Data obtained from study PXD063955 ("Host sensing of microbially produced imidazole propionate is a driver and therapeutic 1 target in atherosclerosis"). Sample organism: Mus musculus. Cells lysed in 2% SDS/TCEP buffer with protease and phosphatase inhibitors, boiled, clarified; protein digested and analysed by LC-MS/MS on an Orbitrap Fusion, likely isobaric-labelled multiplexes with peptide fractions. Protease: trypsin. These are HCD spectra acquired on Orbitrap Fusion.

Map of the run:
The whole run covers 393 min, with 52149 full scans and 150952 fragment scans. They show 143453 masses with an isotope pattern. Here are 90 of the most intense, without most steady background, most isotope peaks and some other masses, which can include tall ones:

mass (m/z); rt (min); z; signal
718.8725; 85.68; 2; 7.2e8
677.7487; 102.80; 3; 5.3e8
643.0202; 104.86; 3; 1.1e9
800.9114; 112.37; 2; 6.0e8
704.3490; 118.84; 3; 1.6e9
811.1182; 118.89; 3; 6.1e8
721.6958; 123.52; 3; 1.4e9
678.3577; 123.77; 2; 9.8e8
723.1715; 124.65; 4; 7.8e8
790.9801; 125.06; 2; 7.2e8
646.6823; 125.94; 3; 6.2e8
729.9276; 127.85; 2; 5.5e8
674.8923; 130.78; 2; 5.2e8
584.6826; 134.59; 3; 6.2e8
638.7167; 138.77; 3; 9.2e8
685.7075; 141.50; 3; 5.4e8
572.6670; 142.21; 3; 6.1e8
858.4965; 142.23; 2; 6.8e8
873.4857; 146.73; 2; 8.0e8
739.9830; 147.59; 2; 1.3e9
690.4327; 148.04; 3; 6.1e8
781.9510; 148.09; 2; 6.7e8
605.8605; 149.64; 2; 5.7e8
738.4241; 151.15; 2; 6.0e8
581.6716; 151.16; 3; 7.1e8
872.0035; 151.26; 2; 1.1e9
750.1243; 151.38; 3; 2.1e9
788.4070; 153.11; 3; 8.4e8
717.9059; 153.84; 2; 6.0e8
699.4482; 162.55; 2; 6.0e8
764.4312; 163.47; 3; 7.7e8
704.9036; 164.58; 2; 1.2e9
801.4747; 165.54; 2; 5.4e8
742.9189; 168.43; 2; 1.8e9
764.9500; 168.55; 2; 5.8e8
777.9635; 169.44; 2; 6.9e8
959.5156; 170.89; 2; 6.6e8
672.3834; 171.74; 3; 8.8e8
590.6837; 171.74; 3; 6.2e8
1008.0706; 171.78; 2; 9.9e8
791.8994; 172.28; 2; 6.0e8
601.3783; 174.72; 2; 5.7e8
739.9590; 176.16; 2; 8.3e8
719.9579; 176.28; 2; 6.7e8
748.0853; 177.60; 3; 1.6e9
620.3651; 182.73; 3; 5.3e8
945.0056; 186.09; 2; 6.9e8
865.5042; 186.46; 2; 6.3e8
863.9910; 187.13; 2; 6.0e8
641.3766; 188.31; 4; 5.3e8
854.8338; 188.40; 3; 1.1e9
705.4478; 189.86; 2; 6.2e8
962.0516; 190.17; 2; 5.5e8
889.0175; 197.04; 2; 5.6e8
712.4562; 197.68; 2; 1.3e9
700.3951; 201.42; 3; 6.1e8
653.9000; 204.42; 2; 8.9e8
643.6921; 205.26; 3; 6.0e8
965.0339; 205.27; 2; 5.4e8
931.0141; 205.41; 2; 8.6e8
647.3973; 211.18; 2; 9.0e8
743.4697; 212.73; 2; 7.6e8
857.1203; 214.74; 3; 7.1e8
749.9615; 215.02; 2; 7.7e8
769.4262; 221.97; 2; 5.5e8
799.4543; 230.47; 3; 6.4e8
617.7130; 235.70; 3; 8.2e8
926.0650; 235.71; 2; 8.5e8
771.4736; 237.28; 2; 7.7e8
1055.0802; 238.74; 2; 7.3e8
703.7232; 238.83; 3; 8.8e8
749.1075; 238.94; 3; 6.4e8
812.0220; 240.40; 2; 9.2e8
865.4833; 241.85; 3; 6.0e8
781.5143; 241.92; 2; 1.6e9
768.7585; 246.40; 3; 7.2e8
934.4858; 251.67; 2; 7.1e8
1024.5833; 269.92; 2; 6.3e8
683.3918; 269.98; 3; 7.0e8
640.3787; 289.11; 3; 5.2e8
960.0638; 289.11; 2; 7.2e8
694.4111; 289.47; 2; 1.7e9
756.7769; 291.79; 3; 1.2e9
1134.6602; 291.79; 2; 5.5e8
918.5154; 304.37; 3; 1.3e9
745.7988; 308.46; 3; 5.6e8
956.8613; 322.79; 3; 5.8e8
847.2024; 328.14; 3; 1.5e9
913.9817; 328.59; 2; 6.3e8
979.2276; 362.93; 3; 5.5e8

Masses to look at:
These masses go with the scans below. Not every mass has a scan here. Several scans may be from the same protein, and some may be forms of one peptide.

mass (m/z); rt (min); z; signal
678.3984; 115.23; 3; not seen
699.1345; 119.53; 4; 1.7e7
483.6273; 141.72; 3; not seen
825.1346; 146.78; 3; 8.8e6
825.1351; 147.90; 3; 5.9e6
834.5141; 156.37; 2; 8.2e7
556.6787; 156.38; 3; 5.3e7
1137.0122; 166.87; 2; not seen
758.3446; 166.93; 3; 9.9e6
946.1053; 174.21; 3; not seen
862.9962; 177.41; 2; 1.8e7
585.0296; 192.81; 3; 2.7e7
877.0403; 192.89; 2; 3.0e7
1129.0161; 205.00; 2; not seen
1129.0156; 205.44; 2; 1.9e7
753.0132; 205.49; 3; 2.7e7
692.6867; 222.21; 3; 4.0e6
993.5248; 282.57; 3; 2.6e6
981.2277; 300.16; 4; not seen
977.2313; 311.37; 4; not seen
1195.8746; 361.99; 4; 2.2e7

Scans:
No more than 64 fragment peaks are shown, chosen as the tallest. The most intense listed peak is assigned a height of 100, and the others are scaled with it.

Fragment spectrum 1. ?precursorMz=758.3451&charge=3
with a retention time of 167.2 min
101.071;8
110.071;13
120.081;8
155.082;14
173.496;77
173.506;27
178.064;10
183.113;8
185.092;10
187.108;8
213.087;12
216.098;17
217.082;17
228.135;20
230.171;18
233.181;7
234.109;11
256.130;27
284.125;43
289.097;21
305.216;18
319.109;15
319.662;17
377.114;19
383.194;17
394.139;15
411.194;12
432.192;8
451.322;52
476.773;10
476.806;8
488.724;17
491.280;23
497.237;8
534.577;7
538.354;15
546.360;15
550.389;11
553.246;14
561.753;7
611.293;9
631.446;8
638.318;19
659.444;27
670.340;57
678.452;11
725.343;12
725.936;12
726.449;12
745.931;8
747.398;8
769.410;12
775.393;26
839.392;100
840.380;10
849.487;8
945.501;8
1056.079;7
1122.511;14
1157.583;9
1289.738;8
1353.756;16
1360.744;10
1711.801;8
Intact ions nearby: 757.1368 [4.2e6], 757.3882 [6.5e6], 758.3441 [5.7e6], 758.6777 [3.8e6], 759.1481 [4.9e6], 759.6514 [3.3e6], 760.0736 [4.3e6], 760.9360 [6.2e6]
Peaks accounted for: 101.071 -> immonium Q; 216.098 -> y(2)-H2O; 217.082 -> y(2)-NH3; 234.109 -> y(2); 284.125 -> internal PGE; 305.216 -> tag ion; 319.109 -> internal C[+57.0215]SA; 377.114 -> y(3)-NH3; 383.194 -> internal PGEV; 394.139 -> y(3); 432.192 -> internal C[+57.0215]SAL; 491.280 -> b(2); 638.318 -> b(3); 725.343 -> b(4); 775.393 -> b(5)-CH4SO; 839.392 -> b(5); 1122.511 -> b(8); 1157.583 -> b(9)-CH4SO
Likeliest peptide: [+304.2071]-GEM[+15.9949]SNPGEVC[+57.0215]SALNLC[+57.0215]QS 90%
Protein: Prosaposin (Psap, Q61207)

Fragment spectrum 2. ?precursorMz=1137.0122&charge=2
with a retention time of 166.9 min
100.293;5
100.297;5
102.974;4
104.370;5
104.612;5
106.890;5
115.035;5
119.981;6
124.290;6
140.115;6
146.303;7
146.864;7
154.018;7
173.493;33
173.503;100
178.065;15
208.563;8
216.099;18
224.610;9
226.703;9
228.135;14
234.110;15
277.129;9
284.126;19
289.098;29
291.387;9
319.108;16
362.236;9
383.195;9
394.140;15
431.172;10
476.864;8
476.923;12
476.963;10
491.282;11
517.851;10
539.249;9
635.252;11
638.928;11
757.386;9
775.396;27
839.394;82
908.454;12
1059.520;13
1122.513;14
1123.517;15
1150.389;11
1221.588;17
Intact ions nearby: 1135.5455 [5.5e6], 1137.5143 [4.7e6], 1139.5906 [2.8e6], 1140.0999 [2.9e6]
The same neutral mass as scan 1, in a different charge state and at about the same time. Shared peaks include that scan's b(2), b(5), b(8), y(2) and y(3).
Peaks accounted for: 216.099 -> y(2)-H2O; 234.110 -> y(2); 284.126 -> internal PGE; 319.108 -> internal C[+57.0215]SA; 362.236 -> b(1); 383.195 -> internal PGEV; 394.140 -> y(3); 491.282 -> b(2); 775.396 -> b(5)-CH4SO; 839.394 -> b(5); 1122.513 -> b(8); 1123.517 -> b(8) M+1; 1221.588 -> b(9)
Likeliest peptide: [+304.2071]-GEM[+15.9949]SNPGEVC[+57.0215]SALNLC[+57.0215]QS 90%
Protein: Prosaposin (Psap, Q61207)

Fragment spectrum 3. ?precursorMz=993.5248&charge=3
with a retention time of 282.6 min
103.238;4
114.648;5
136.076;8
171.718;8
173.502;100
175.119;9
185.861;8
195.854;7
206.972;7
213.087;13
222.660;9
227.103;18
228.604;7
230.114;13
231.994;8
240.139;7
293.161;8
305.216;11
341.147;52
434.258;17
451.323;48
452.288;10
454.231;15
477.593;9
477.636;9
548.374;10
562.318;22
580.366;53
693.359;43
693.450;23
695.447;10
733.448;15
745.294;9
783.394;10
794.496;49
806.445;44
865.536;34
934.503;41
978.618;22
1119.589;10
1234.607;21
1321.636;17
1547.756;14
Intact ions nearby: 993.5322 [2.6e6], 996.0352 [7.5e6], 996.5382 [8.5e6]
Peaks accounted for: 213.087 -> internal PD; 227.103 -> internal PE; 305.216 -> tag ion; 341.147 -> internal PDQ; 434.258 -> b(1); 451.323 -> y(1); 454.231 -> internal PDQL; 562.318 -> b(2); 580.366 -> y(2); 693.359 -> b(3); 693.450 -> y(3); 794.496 -> y(4); 806.445 -> b(4); 865.536 -> y(5); 934.503 -> b(5); 978.618 -> y(6); 1119.589 -> b(7); 1234.607 -> b(8); 1321.636 -> b(9)
Likeliest peptide: [+304.2071]-EQMIQGQDSPEPDQLLATLEK[+304.2071] 99%
Protein: Serine/threonine-protein phosphatase 6 regulatory subunit 1 (Ppp6r1, Q7TSI3)

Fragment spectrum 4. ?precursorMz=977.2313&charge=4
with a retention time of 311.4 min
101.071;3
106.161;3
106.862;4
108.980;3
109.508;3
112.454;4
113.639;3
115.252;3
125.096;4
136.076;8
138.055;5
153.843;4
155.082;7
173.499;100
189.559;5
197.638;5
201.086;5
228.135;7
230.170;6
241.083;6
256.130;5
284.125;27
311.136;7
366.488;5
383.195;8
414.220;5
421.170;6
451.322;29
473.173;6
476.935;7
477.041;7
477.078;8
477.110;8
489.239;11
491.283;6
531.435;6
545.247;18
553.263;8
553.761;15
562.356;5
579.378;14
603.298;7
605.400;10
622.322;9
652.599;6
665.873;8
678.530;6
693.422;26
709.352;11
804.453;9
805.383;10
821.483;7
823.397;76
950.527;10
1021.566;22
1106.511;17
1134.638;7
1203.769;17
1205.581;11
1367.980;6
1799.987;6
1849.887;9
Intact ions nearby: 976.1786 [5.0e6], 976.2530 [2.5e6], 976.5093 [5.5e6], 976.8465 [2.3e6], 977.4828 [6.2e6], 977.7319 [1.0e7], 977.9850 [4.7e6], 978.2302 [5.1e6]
Peaks accounted for: 101.071 -> immonium Q; 136.076 -> immonium Y; 155.082 -> internal PG; 201.086 -> internal AE; 228.135 -> internal LN; 284.125 -> internal PGE; 383.195 -> internal PGEV; 421.170 -> internal QEY; 451.322 -> y(1); 491.283 -> b(2); 562.356 -> y(2)-NH3; 579.378 -> y(2); 622.322 -> b(3); 693.422 -> y(3); 709.352 -> b(4); 804.453 -> y(4)-NH3; 805.383 -> b(5)-H2O; 821.483 -> y(4); 823.397 -> b(5); 950.527 -> y(5); 1021.566 -> y(6); 1106.511 -> b(8); 1134.638 -> y(7); 1205.581 -> b(9)
Likeliest peptide: [+304.2071]-GEMSNPGEVC[+57.0215]SALNLC[+57.0215]QSLQEYLAEQNQK[+304.2071] 90%
Protein: Prosaposin (Psap, Q61207)

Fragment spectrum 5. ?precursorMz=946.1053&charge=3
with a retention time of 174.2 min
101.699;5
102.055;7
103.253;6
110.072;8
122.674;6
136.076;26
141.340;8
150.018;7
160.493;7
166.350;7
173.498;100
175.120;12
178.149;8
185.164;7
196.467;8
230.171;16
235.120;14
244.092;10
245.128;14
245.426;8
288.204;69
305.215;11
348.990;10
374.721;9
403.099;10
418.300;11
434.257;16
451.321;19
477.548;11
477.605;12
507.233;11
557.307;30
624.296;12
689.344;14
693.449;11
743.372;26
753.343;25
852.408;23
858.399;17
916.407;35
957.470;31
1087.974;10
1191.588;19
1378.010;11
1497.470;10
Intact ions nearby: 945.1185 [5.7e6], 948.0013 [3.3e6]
Peaks accounted for: 102.055 -> immonium E; 110.072 -> immonium H; 136.076 -> immonium Y; 175.120 -> y(1); 235.120 -> internal PH; 244.092 -> internal GEG; 245.128 -> internal PF; 288.204 -> y(2); 305.215 -> tag ion; 557.307 -> y(5); 624.296 -> b(3); 689.344 -> b(4)-CH4SO; 743.372 -> y(7); 753.343 -> b(4); 852.408 -> b(5)-CH4SO; 858.399 -> y(8); 916.407 -> b(5); 957.470 -> y(9); 1191.588 -> y(11)
Likeliest peptide: [+304.2071]-DGM[+15.9949]EYPFIGEGEPHVDGEPGDLR 90%
Protein: DnaJ homolog subfamily B member 11 (Dnajb11, Q99KV1)

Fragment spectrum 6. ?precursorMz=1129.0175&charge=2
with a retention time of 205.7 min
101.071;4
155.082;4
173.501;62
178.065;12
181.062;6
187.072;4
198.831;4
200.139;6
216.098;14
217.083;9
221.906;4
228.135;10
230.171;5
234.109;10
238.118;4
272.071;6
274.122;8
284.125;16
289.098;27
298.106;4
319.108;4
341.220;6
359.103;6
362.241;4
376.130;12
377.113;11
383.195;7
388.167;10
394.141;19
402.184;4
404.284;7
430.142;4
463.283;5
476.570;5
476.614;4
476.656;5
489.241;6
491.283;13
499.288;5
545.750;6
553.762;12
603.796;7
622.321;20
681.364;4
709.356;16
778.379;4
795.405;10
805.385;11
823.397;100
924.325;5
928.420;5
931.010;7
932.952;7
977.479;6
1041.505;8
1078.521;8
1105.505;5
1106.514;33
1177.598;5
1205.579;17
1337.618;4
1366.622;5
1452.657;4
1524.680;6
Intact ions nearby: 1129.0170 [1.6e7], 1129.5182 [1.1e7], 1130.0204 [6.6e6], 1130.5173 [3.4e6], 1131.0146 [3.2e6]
Relative to scan 2, this peptide measures about 15.99 Da lighter. Shared peaks include that scan's b(1), b(2), y(2) and y(3). Shifted by that mass: scan 2's b(5) to 823.397, b(8) to 1106.514, b(9) to 1205.579.
Peaks accounted for: 101.071 -> immonium Q; 155.082 -> internal PG; 187.072 -> internal GE; 200.139 -> internal LN-CO; 216.098 -> y(2)-H2O; 217.083 -> y(2)-NH3; 228.135 -> internal LN; 234.109 -> y(2); 274.122 -> internal LC[+57.0215]; 284.125 -> internal PGE; 289.098 -> internal C[+57.0215]Q; 319.108 -> internal C[+57.0215]SA; 341.220 -> internal LNL; 362.241 -> b(1); 376.130 -> y(3)-H2O; 377.113 -> y(3)-NH3; 383.195 -> internal PGEV; 388.167 -> internal NLC[+57.0215]; 394.141 -> y(3); 402.184 -> internal LC[+57.0215]Q; 463.283 -> a(2); 491.283 -> b(2); 622.321 -> b(3); 709.356 -> b(4); 795.405 -> a(5); 805.385 -> y(7); 823.397 -> b(5); 977.479 -> b(7); 1078.521 -> a(8); 1106.514 -> b(8); 1205.579 -> b(9); 1452.657 -> b(11)
Likeliest peptide: [+304.2071]-GEMSNPGEVC[+57.0215]SALNLC[+57.0215]QS 99%
Protein: Prosaposin (Psap, Q61207)

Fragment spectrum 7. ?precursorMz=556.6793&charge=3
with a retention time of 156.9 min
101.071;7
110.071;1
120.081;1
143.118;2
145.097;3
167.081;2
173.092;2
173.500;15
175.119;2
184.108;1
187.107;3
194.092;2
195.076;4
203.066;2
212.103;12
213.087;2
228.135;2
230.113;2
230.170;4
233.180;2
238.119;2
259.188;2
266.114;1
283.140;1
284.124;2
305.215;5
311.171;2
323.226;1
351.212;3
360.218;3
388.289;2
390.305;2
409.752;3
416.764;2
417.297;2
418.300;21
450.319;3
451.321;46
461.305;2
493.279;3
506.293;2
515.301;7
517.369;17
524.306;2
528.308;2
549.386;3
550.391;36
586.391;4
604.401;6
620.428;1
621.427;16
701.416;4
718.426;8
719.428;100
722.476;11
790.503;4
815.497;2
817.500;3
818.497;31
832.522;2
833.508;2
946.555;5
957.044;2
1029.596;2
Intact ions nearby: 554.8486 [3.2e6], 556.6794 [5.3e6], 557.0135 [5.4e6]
Peaks accounted for: 101.071 -> immonium Q; 145.097 -> internal TA-CO; 173.092 -> internal TA; 187.107 -> internal VS; 203.066 -> internal SD; 212.103 -> internal QT-H2O; 228.135 -> internal VQ; 230.113 -> internal QT; 305.215 -> tag ion; 390.305 -> a(1); 416.764 -> y(5)-H2O^2; 418.300 -> b(1); 451.321 -> y(1); 517.369 -> b(2); 524.306 -> y(7)-NH3^2; 550.391 -> y(2); 586.391 -> b(3)-H2O; 604.401 -> b(3); 621.427 -> y(3); 701.416 -> b(4)-H2O; 719.428 -> b(4); 722.476 -> y(4); 790.503 -> a(5); 818.497 -> b(5); 832.522 -> y(5)-H2O; 833.508 -> y(5)-NH3; 946.555 -> b(6); 1029.596 -> b(7)-H2O
Likeliest peptide: [+304.2071]-LVSDVQTAVK[+304.2071] 99%
Protein: Prosaposin (Psap, Q61207)

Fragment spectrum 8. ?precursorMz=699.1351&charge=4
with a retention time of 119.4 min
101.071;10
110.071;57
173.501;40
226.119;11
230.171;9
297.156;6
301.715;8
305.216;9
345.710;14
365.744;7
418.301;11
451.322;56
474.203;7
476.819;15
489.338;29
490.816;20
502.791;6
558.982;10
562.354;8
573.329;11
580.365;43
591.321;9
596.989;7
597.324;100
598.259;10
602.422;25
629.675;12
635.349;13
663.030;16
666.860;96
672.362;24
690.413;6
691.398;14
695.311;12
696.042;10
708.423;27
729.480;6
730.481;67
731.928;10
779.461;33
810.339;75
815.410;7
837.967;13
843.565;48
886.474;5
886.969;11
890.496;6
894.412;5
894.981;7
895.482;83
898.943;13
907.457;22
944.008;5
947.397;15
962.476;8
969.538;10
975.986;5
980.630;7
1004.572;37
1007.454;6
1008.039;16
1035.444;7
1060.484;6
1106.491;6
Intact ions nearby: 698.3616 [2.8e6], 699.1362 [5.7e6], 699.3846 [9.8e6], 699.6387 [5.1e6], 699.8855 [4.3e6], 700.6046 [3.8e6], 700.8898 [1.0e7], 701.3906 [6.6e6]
Peaks accounted for: 101.071 -> immonium Q; 110.071 -> immonium H; 226.119 -> internal PQ; 297.156 -> internal PQA; 305.216 -> tag ion; 345.710 -> y(3)-H2O^2; 418.301 -> b(1); 451.322 -> y(1); 489.338 -> b(2); 490.816 -> b(6)^2; 502.791 -> y(6)^2; 558.982 -> b(12)^3; 562.354 -> y(2)-H2O; 580.365 -> y(2); 597.324 -> b(13)^3; 602.422 -> b(3); 629.675 -> b(14)^3; 672.362 -> b(15)^3; 690.413 -> y(3)-H2O; 691.398 -> y(3)-NH3; 695.311 -> internal PDRNPD; 696.042 -> b(16)^3; 708.423 -> y(3); 730.481 -> b(4); 731.928 -> b(10)^2; 779.461 -> y(4); 837.967 -> b(12)^2; 843.565 -> b(5); 886.474 -> b(13)-H2O^2; 886.969 -> b(13)-NH3^2; 890.496 -> y(5)-NH3; 895.482 -> b(13)^2; 898.943 -> y(13)-NH3^2; 907.457 -> y(13)^2; 944.008 -> b(14)^2; 975.986 -> y(14)^2; 980.630 -> b(6); 1004.572 -> y(6); 1008.039 -> b(15)^2
Likeliest peptide: [+304.2071]-LALQLHPDRNPDDPQAQEK[+304.2071] 99%
Protein: DnaJ homolog subfamily B member 11 (Dnajb11, Q99KV1)

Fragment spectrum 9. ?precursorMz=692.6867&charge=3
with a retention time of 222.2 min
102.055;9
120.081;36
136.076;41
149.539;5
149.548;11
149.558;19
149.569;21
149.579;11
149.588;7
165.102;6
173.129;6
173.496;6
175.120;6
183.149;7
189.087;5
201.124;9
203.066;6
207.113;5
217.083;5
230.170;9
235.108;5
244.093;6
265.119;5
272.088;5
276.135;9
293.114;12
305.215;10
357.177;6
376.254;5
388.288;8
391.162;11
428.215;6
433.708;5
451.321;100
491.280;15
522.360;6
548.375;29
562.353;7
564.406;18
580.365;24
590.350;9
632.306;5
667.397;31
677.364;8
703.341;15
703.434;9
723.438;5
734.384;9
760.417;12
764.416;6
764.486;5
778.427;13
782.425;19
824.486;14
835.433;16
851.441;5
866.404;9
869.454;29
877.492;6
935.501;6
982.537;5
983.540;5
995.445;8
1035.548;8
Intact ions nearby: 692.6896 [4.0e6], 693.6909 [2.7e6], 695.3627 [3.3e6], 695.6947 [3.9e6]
Peaks accounted for: 102.055 -> immonium E; 120.081 -> immonium F; 136.076 -> immonium Y; 173.129 -> internal LS-CO; 189.087 -> internal SE-CO; 201.124 -> internal LS; 203.066 -> internal SD; 207.113 -> internal AY-CO; 217.083 -> internal SE; 235.108 -> internal AY; 244.093 -> internal QD; 265.119 -> internal YE-CO; 276.135 -> b(2); 293.114 -> internal YE; 305.215 -> tag ion; 357.177 -> internal QDL; 391.162 -> b(3); 451.321 -> y(1); 562.353 -> y(2)-H2O; 580.365 -> y(2); 632.306 -> b(6); 667.397 -> y(3); 703.341 -> b(7); 764.416 -> y(4)-H2O; 782.425 -> y(4); 851.441 -> y(5)-H2O; 866.404 -> b(8); 869.454 -> y(5); 982.537 -> y(6); 983.540 -> y(6) M+1; 995.445 -> b(9)
Likeliest peptide: FQDLGAAYEVLSDSEK[+304.2071] 99%
Protein: DnaJ homolog subfamily B member 11 (Dnajb11, Q99KV1)

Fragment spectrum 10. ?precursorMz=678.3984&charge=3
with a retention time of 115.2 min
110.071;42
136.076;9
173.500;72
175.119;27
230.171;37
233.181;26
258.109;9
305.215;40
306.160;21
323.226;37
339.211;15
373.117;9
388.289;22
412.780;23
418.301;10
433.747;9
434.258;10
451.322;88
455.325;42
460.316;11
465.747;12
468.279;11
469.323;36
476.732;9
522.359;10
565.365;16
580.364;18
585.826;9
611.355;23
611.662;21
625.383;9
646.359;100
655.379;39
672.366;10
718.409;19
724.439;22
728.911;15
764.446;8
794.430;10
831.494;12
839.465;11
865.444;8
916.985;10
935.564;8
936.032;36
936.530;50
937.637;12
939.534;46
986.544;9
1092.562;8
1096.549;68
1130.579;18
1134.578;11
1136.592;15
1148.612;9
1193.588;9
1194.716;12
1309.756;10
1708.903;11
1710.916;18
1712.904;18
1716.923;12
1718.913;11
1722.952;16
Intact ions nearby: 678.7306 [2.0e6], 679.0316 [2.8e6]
Peaks accounted for: 305.215 -> tag ion; 373.117 -> internal PC[+57.0215]D; 412.780 -> b(2)^2; 451.322 -> y(1); 460.316 -> b(3)-H2O^2; 469.323 -> b(3)^2; 611.355 -> y(2); 655.379 -> b(6)^2; 724.439 -> y(3); 839.465 -> y(4); 937.637 -> b(3); 1096.549 -> y(6); 1194.716 -> b(5); 1309.756 -> b(6)
Likeliest peptide: [+304.2071]-K[+304.2071]SLPC[+57.0215]DIC[+57.0215]K[+304.2071] 99%
Protein: Prosaposin (Psap, Q61207)

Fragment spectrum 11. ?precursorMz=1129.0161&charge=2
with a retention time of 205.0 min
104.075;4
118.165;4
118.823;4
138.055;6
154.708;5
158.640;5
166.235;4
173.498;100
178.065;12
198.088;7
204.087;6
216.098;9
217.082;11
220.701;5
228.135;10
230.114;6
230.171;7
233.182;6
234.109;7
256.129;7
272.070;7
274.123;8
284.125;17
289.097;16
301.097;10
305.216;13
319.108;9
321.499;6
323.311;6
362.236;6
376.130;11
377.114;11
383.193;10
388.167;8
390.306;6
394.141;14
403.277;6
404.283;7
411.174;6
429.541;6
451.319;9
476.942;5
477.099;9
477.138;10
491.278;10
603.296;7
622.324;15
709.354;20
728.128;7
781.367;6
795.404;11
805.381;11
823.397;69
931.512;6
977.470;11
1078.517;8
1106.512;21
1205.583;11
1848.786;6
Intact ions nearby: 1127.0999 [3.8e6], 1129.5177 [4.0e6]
Same precursor as scan 6. The peaks in common include scan 6's b(4), b(5), b(7), b(8), b(9), y(2), y(3) and y(7).
Peaks accounted for: 216.098 -> y(2)-H2O; 217.082 -> y(2)-NH3; 234.109 -> y(2); 284.125 -> internal PGE; 301.097 -> internal C[+57.0215]SA-H2O; 305.216 -> tag ion; 319.108 -> internal C[+57.0215]SA; 362.236 -> b(1); 376.130 -> y(3)-H2O; 377.114 -> y(3)-NH3; 383.193 -> internal PGEV; 388.167 -> internal NLC[+57.0215]; 394.141 -> y(3); 491.278 -> b(2); 622.324 -> b(3); 709.354 -> b(4); 795.404 -> a(5); 805.381 -> y(7); 823.397 -> b(5); 977.470 -> b(7); 1078.517 -> a(8); 1106.512 -> b(8); 1205.583 -> b(9)
Likeliest peptide: [+304.2071]-GEMSNPGEVC[+57.0215]SALNLC[+57.0215]QS 99%
Protein: Prosaposin (Psap, Q61207)

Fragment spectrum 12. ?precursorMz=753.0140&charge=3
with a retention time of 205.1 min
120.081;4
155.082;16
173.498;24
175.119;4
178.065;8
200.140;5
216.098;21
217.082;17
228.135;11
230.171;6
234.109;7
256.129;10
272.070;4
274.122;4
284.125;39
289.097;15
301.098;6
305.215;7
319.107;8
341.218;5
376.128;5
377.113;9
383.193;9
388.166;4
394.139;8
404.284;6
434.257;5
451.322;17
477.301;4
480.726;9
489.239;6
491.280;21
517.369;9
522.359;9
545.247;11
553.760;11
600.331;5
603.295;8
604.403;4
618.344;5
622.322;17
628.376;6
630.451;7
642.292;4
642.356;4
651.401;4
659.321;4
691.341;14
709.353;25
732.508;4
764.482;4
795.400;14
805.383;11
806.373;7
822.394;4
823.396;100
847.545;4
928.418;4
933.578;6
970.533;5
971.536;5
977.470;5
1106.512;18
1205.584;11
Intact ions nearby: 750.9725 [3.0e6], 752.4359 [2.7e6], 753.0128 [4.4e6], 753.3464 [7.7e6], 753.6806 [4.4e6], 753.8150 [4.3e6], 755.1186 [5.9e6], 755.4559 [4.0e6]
The same neutral mass as scan 6, at another charge. Recurring here: scan 6's b(4), b(5), b(7), b(8), b(9), y(2), y(3) and y(7).
Peaks accounted for: 155.082 -> internal PG; 200.140 -> internal LN-CO; 216.098 -> y(2)-H2O; 217.082 -> y(2)-NH3; 228.135 -> internal LN; 234.109 -> y(2); 274.122 -> internal LC[+57.0215]; 284.125 -> internal PGE; 289.097 -> internal C[+57.0215]Q; 301.098 -> internal C[+57.0215]SA-H2O; 305.215 -> tag ion; 319.107 -> internal C[+57.0215]SA; 341.218 -> internal LNL; 376.128 -> y(3)-H2O; 377.113 -> y(3)-NH3; 383.193 -> internal PGEV; 388.166 -> internal NLC[+57.0215]; 394.139 -> y(3); 491.280 -> b(2); 622.322 -> b(3); 691.341 -> b(4)-H2O; 709.353 -> b(4); 795.400 -> a(5); 805.383 -> y(7); 806.373 -> b(5)-NH3; 823.396 -> b(5); 977.470 -> b(7); 1106.512 -> b(8); 1205.584 -> b(9)
Likeliest peptide: [+304.2071]-GEMSNPGEVC[+57.0215]SALNLC[+57.0215]QS 99%
Protein: Prosaposin (Psap, Q61207)

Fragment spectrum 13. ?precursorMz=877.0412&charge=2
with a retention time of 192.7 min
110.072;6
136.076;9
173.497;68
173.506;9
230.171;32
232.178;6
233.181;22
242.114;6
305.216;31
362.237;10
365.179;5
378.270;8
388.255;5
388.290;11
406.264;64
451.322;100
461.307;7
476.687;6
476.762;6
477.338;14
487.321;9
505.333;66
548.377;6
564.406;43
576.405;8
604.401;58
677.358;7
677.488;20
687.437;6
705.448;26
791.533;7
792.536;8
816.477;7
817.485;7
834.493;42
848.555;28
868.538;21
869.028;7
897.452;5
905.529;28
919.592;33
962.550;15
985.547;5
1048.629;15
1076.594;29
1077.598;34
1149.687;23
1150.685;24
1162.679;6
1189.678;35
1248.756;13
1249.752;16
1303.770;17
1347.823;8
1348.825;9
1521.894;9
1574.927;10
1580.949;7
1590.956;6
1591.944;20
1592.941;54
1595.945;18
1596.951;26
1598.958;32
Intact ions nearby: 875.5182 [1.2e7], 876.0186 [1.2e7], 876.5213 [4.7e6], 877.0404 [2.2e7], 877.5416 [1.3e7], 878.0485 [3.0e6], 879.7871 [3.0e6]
Peaks accounted for: 305.216 -> tag ion; 378.270 -> a(1); 406.264 -> b(1); 451.322 -> y(1); 477.338 -> a(2); 487.321 -> b(2)-H2O; 505.333 -> b(2); 564.406 -> y(2); 576.405 -> a(3); 604.401 -> b(3); 677.488 -> y(3); 687.437 -> b(4)-H2O; 705.448 -> b(4); 791.533 -> y(4); 816.477 -> b(5)-H2O; 817.485 -> b(5)-H2O M+1; 834.493 -> b(5); 848.555 -> y(5); 905.529 -> b(6); 919.592 -> y(6); 962.550 -> b(7); 1048.629 -> y(7); 1076.594 -> b(8); 1077.598 -> b(8) M+1; 1149.687 -> y(8); 1150.685 -> y(8) M+1; 1189.678 -> b(9); 1248.756 -> y(9); 1249.752 -> y(9) M+1; 1347.823 -> y(10); 1348.825 -> y(10) M+1
Likeliest peptide: [+304.2071]-TVVTEAGNLLK[+304.2071] 99%
Protein: Prosaposin (Psap, Q61207)

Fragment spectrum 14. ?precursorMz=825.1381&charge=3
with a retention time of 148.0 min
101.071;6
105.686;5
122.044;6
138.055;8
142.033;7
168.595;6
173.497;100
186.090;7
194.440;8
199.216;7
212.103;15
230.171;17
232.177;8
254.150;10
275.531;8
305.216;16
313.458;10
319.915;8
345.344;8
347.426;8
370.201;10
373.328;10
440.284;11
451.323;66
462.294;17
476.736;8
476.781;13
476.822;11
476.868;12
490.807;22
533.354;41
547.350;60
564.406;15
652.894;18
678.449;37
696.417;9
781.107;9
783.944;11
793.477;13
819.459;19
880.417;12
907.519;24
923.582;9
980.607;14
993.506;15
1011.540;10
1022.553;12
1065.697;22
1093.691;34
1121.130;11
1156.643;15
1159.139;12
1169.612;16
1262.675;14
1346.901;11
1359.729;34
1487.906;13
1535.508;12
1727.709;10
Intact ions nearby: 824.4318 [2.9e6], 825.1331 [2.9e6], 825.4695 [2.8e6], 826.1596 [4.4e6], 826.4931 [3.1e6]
Peaks accounted for: 305.216 -> tag ion; 451.323 -> y(1); 462.294 -> b(3)^2; 490.807 -> b(4)^2; 547.350 -> b(5)^2; 564.406 -> y(2); 652.894 -> b(7)^2; 678.449 -> y(3); 783.944 -> b(9)^2; 793.477 -> y(4); 819.459 -> precursor-NH3^3; 907.519 -> y(5); 923.582 -> b(3); 980.607 -> b(4); 1022.553 -> y(6); 1065.697 -> a(5); 1093.691 -> b(5); 1169.612 -> y(7)
Likeliest peptide: [+304.2071]-K[+304.2071]GEGLPNFDNN[+0.9840]NIK[+304.2071] 98%
Protein: DnaJ homolog subfamily B member 11 (Dnajb11, Q99KV1)

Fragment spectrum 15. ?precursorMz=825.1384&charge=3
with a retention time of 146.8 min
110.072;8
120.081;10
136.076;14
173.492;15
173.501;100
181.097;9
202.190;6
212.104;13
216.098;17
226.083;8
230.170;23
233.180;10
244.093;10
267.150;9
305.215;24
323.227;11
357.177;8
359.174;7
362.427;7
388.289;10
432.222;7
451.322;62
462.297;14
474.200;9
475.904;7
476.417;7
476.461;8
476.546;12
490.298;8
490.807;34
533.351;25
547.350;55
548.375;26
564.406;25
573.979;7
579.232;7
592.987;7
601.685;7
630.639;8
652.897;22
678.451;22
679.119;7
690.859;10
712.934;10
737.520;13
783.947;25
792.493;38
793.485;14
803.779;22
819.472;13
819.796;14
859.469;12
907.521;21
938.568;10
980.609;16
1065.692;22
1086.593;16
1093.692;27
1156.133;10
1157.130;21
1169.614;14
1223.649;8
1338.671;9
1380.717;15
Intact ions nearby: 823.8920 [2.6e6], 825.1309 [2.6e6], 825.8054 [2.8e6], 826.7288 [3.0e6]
Same precursor as scan 14. A modification may sit on another residue here, which would move the fragments between the two sites. Shared peaks include scan 14's b(5)^2, b(7)^2, b(9)^2, y(1), y(2), y(3), y(5) and y(7).
Peaks accounted for: 120.081 -> immonium F; 212.104 -> internal PN; 226.083 -> internal GEG-H2O; 244.093 -> internal GEG; 305.215 -> tag ion; 357.177 -> internal GEGL; 359.174 -> internal PNF; 451.322 -> y(1); 462.297 -> b(3)^2; 474.200 -> internal PNFD; 490.807 -> b(4)^2; 547.350 -> b(5)^2; 564.406 -> y(2); 652.897 -> b(7)^2; 678.451 -> y(3); 690.859 -> y(9)^2; 737.520 -> b(1); 783.947 -> b(9)^2; 792.493 -> y(4); 907.521 -> y(5); 980.609 -> b(4); 1065.692 -> a(5); 1093.692 -> b(5); 1169.614 -> y(7); 1380.717 -> y(9)
Likeliest peptide: [+304.2071]-K[+304.2071]GEGLPNFDN[+0.9840]NNIK[+304.2071] 75%; else [+304.2071]-K[+304.2071]GEGLPNFDNN[+0.9840]NIK[+304.2071] 25%
Protein: DnaJ homolog subfamily B member 11 (Dnajb11, Q99KV1)

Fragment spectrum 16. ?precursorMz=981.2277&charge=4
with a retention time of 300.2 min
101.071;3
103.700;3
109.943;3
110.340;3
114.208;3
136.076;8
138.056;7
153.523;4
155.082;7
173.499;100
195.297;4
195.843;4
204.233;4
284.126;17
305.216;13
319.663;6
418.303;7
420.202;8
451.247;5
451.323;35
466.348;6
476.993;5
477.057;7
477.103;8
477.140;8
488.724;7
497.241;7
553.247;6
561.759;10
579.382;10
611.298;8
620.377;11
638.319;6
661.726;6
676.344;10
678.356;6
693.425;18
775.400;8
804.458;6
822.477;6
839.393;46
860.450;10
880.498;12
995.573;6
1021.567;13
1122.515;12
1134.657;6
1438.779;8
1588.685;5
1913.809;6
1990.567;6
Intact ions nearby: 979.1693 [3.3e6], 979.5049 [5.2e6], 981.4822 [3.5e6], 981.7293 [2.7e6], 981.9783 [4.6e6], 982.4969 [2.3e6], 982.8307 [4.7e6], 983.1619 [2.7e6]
Relative to scan 4, this peptide measures about 15.99 Da heavier. Recurring here: scan 4's y(1), y(2), y(3), y(6) and y(7). Shifted by that mass: scan 4's b(3) to 638.319, b(5) to 839.393, b(8) to 1122.515.
Peaks accounted for: 101.071 -> immonium Q; 136.076 -> immonium Y; 284.126 -> internal PGE; 305.216 -> tag ion; 451.323 -> y(1); 579.382 -> y(2); 638.319 -> b(3); 693.425 -> y(3); 775.400 -> b(5)-CH4SO; 804.458 -> y(4)-NH3; 839.393 -> b(5); 1021.567 -> y(6); 1122.515 -> b(8); 1134.657 -> y(7)
Likeliest peptide: [+304.2071]-GEM[+15.9949]SNPGEVC[+57.0215]SALNLC[+57.0215]QSLQEYLAEQNQK[+304.2071] 90%
Protein: Prosaposin (Psap, Q61207)

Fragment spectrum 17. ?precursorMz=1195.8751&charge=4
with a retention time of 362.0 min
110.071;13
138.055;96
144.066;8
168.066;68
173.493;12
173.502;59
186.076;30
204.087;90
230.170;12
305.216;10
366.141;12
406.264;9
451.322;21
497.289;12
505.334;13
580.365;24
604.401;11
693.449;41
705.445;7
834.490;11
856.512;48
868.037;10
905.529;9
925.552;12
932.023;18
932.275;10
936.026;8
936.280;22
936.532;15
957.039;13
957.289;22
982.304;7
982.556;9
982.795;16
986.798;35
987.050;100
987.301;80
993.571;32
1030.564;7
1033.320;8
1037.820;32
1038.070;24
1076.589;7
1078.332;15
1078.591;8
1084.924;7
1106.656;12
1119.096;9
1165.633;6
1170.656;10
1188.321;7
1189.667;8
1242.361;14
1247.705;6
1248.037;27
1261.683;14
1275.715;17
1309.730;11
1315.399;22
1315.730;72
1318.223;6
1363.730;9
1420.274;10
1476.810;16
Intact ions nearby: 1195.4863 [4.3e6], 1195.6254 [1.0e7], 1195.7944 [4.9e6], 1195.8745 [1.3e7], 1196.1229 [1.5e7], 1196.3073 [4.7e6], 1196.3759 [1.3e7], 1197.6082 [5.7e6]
Peaks accounted for: 110.071 -> immonium H; 138.055 -> HexNAc fragment; 144.066 -> HexNAc fragment; 168.066 -> HexNAc-2H2O; 186.076 -> HexNAc-H2O; 204.087 -> HexNAc; 305.216 -> tag ion; 366.141 -> HexHexNAc; 406.264 -> b(1); 451.322 -> y(1); 497.289 -> y(5)^2; 505.334 -> b(2); 580.365 -> y(2); 604.401 -> b(3); 693.449 -> y(3); 705.445 -> b(4); 834.490 -> b(5); 856.512 -> y(4); 868.037 -> b(11)^2; 905.529 -> b(6); 925.552 -> b(12)^2; 936.026 -> Y0^4; 936.280 -> Y0^4 M+1; 936.532 -> Y0^4 M+2; 986.798 -> Y1^4; 987.050 -> Y1^4 M+1; 987.301 -> Y1^4 M+2; 993.571 -> y(5); 1076.589 -> b(8); 1106.656 -> y(6); 1189.667 -> b(9); 1247.705 -> Y0^3; 1248.037 -> Y0^3 M+1; 1261.683 -> b(18)^2; 1309.730 -> b(19)-NH3^2; 1315.399 -> Y1^3; 1315.730 -> Y1^3 M+1; 1318.223 -> b(19)^2
Likeliest peptide: [+304.2071]-TVVTEAGNLLK[+304.2071]DNATQEEILHYLEK[+304.2071] carrying about 1038 Da of N-glycan of unsettled composition, taking the precursor as the M+1 isotope peak 90%
Protein: Prosaposin (Psap, Q61207)

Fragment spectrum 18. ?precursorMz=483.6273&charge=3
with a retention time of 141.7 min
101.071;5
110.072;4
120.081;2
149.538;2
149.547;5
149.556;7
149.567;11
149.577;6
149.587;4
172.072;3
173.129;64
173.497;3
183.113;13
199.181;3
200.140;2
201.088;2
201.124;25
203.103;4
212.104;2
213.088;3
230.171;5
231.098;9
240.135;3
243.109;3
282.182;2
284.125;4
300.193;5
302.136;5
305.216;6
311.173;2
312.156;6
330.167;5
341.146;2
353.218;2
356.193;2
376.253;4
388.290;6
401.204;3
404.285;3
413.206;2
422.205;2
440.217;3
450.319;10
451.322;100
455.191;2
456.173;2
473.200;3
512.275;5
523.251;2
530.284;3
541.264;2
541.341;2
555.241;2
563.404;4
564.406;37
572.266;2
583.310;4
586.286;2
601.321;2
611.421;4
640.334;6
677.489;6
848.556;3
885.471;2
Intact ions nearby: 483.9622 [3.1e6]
Compared with scan 13, this peptide measures about 304.21 Da lighter. Recurring here: that scan's y(1), y(2), y(3) and y(5). Moved by the same mass: scan 13's b(2) to 201.124, b(3) to 300.193, b(5) to 530.284, b(6) to 601.321, b(9) to 885.471.
Peaks accounted for: 172.072 -> internal GN; 173.129 -> a(2); 183.113 -> b(2)-H2O; 201.088 -> internal EA; 201.124 -> b(2); 203.103 -> internal TE-CO; 213.088 -> internal TE-H2O; 231.098 -> internal TE; 243.109 -> internal AGN; 282.182 -> b(3)-H2O; 284.125 -> internal TEA-H2O; 300.193 -> b(3); 302.136 -> internal TEA; 305.216 -> tag ion; 312.156 -> internal VTE-H2O; 330.167 -> internal VTE; 356.193 -> internal AGNL; 401.204 -> internal VTEA; 451.322 -> y(1); 512.275 -> b(5)-H2O; 530.284 -> b(5); 564.406 -> y(2); 583.310 -> b(6)-H2O; 601.321 -> b(6); 640.334 -> b(7)-H2O; 677.489 -> y(3); 848.556 -> y(5); 885.471 -> b(9)
Likeliest peptide: TVVTEAGNLLK[+304.2071] 99%
Protein: Prosaposin (Psap, Q61207)

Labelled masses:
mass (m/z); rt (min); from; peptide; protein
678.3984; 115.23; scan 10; [+304.2071]-K[+304.2071]SLPC[+57.0215]DIC[+57.0215]K[+304.2071]; Psap
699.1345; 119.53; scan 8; [+304.2071]-LALQLHPDRNPDDPQAQEK[+304.2071]; Dnajb11
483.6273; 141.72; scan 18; TVVTEAGNLLK[+304.2071]; Psap
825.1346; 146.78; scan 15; [+304.2071]-K[+304.2071]GEGLPNFDN[+0.9840]NNIK[+304.2071] (site uncertain); Dnajb11
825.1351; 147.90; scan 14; [+304.2071]-K[+304.2071]GEGLPNFDNN[+0.9840]NIK[+304.2071]; Dnajb11
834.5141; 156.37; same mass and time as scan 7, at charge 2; [+304.2071]-LVSDVQTAVK[+304.2071]; Psap
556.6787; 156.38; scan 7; [+304.2071]-LVSDVQTAVK[+304.2071]; Psap
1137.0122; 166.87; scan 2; [+304.2071]-GEM[+15.9949]SNPGEVC[+57.0215]SALNLC[+57.0215]QS; Psap
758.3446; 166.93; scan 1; [+304.2071]-GEM[+15.9949]SNPGEVC[+57.0215]SALNLC[+57.0215]QS; Psap
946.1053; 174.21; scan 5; [+304.2071]-DGM[+15.9949]EYPFIGEGEPHVDGEPGDLR; Dnajb11
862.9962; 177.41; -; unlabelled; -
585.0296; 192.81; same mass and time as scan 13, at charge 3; [+304.2071]-TVVTEAGNLLK[+304.2071]; Psap
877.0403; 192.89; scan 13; [+304.2071]-TVVTEAGNLLK[+304.2071]; Psap
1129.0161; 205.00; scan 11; [+304.2071]-GEMSNPGEVC[+57.0215]SALNLC[+57.0215]QS; Psap
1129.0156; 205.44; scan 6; [+304.2071]-GEMSNPGEVC[+57.0215]SALNLC[+57.0215]QS; Psap
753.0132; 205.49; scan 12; [+304.2071]-GEMSNPGEVC[+57.0215]SALNLC[+57.0215]QS; Psap
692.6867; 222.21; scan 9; FQDLGAAYEVLSDSEK[+304.2071]; Dnajb11
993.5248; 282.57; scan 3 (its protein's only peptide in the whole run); [+304.2071]-EQMIQGQDSPEPDQLLATLEK[+304.2071]; Ppp6r1 (rests on one peptide)
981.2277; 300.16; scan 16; [+304.2071]-GEM[+15.9949]SNPGEVC[+57.0215]SALNLC[+57.0215]QSLQEYLAEQNQK[+304.2071]; Psap
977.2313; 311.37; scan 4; [+304.2071]-GEMSNPGEVC[+57.0215]SALNLC[+57.0215]QSLQEYLAEQNQK[+304.2071]; Psap
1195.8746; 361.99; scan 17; [+304.2071]-TVVTEAGNLLK[+304.2071]DNATQEEILHYLEK[+304.2071] with an N-glycan of about 1038 Da, composition not settled, taking the precursor as the M+1 isotope peak; Psap

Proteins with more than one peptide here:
- Scans 1, 2, 4, 6, 7, 10, 11, 12, 13, 16, 17 and 18: 6 peptides of Prosaposin (Psap, Q61207). These scans cover residues 59-92, 123-151 and 203-212 of its 557 residues.
- Scans 5, 8, 9, 14 and 15: 4 peptides of DnaJ homolog subfamily B member 11 (Dnajb11, Q99KV1). These scans cover residues 48-82, 218-240 and 302-315 of its 358 residues.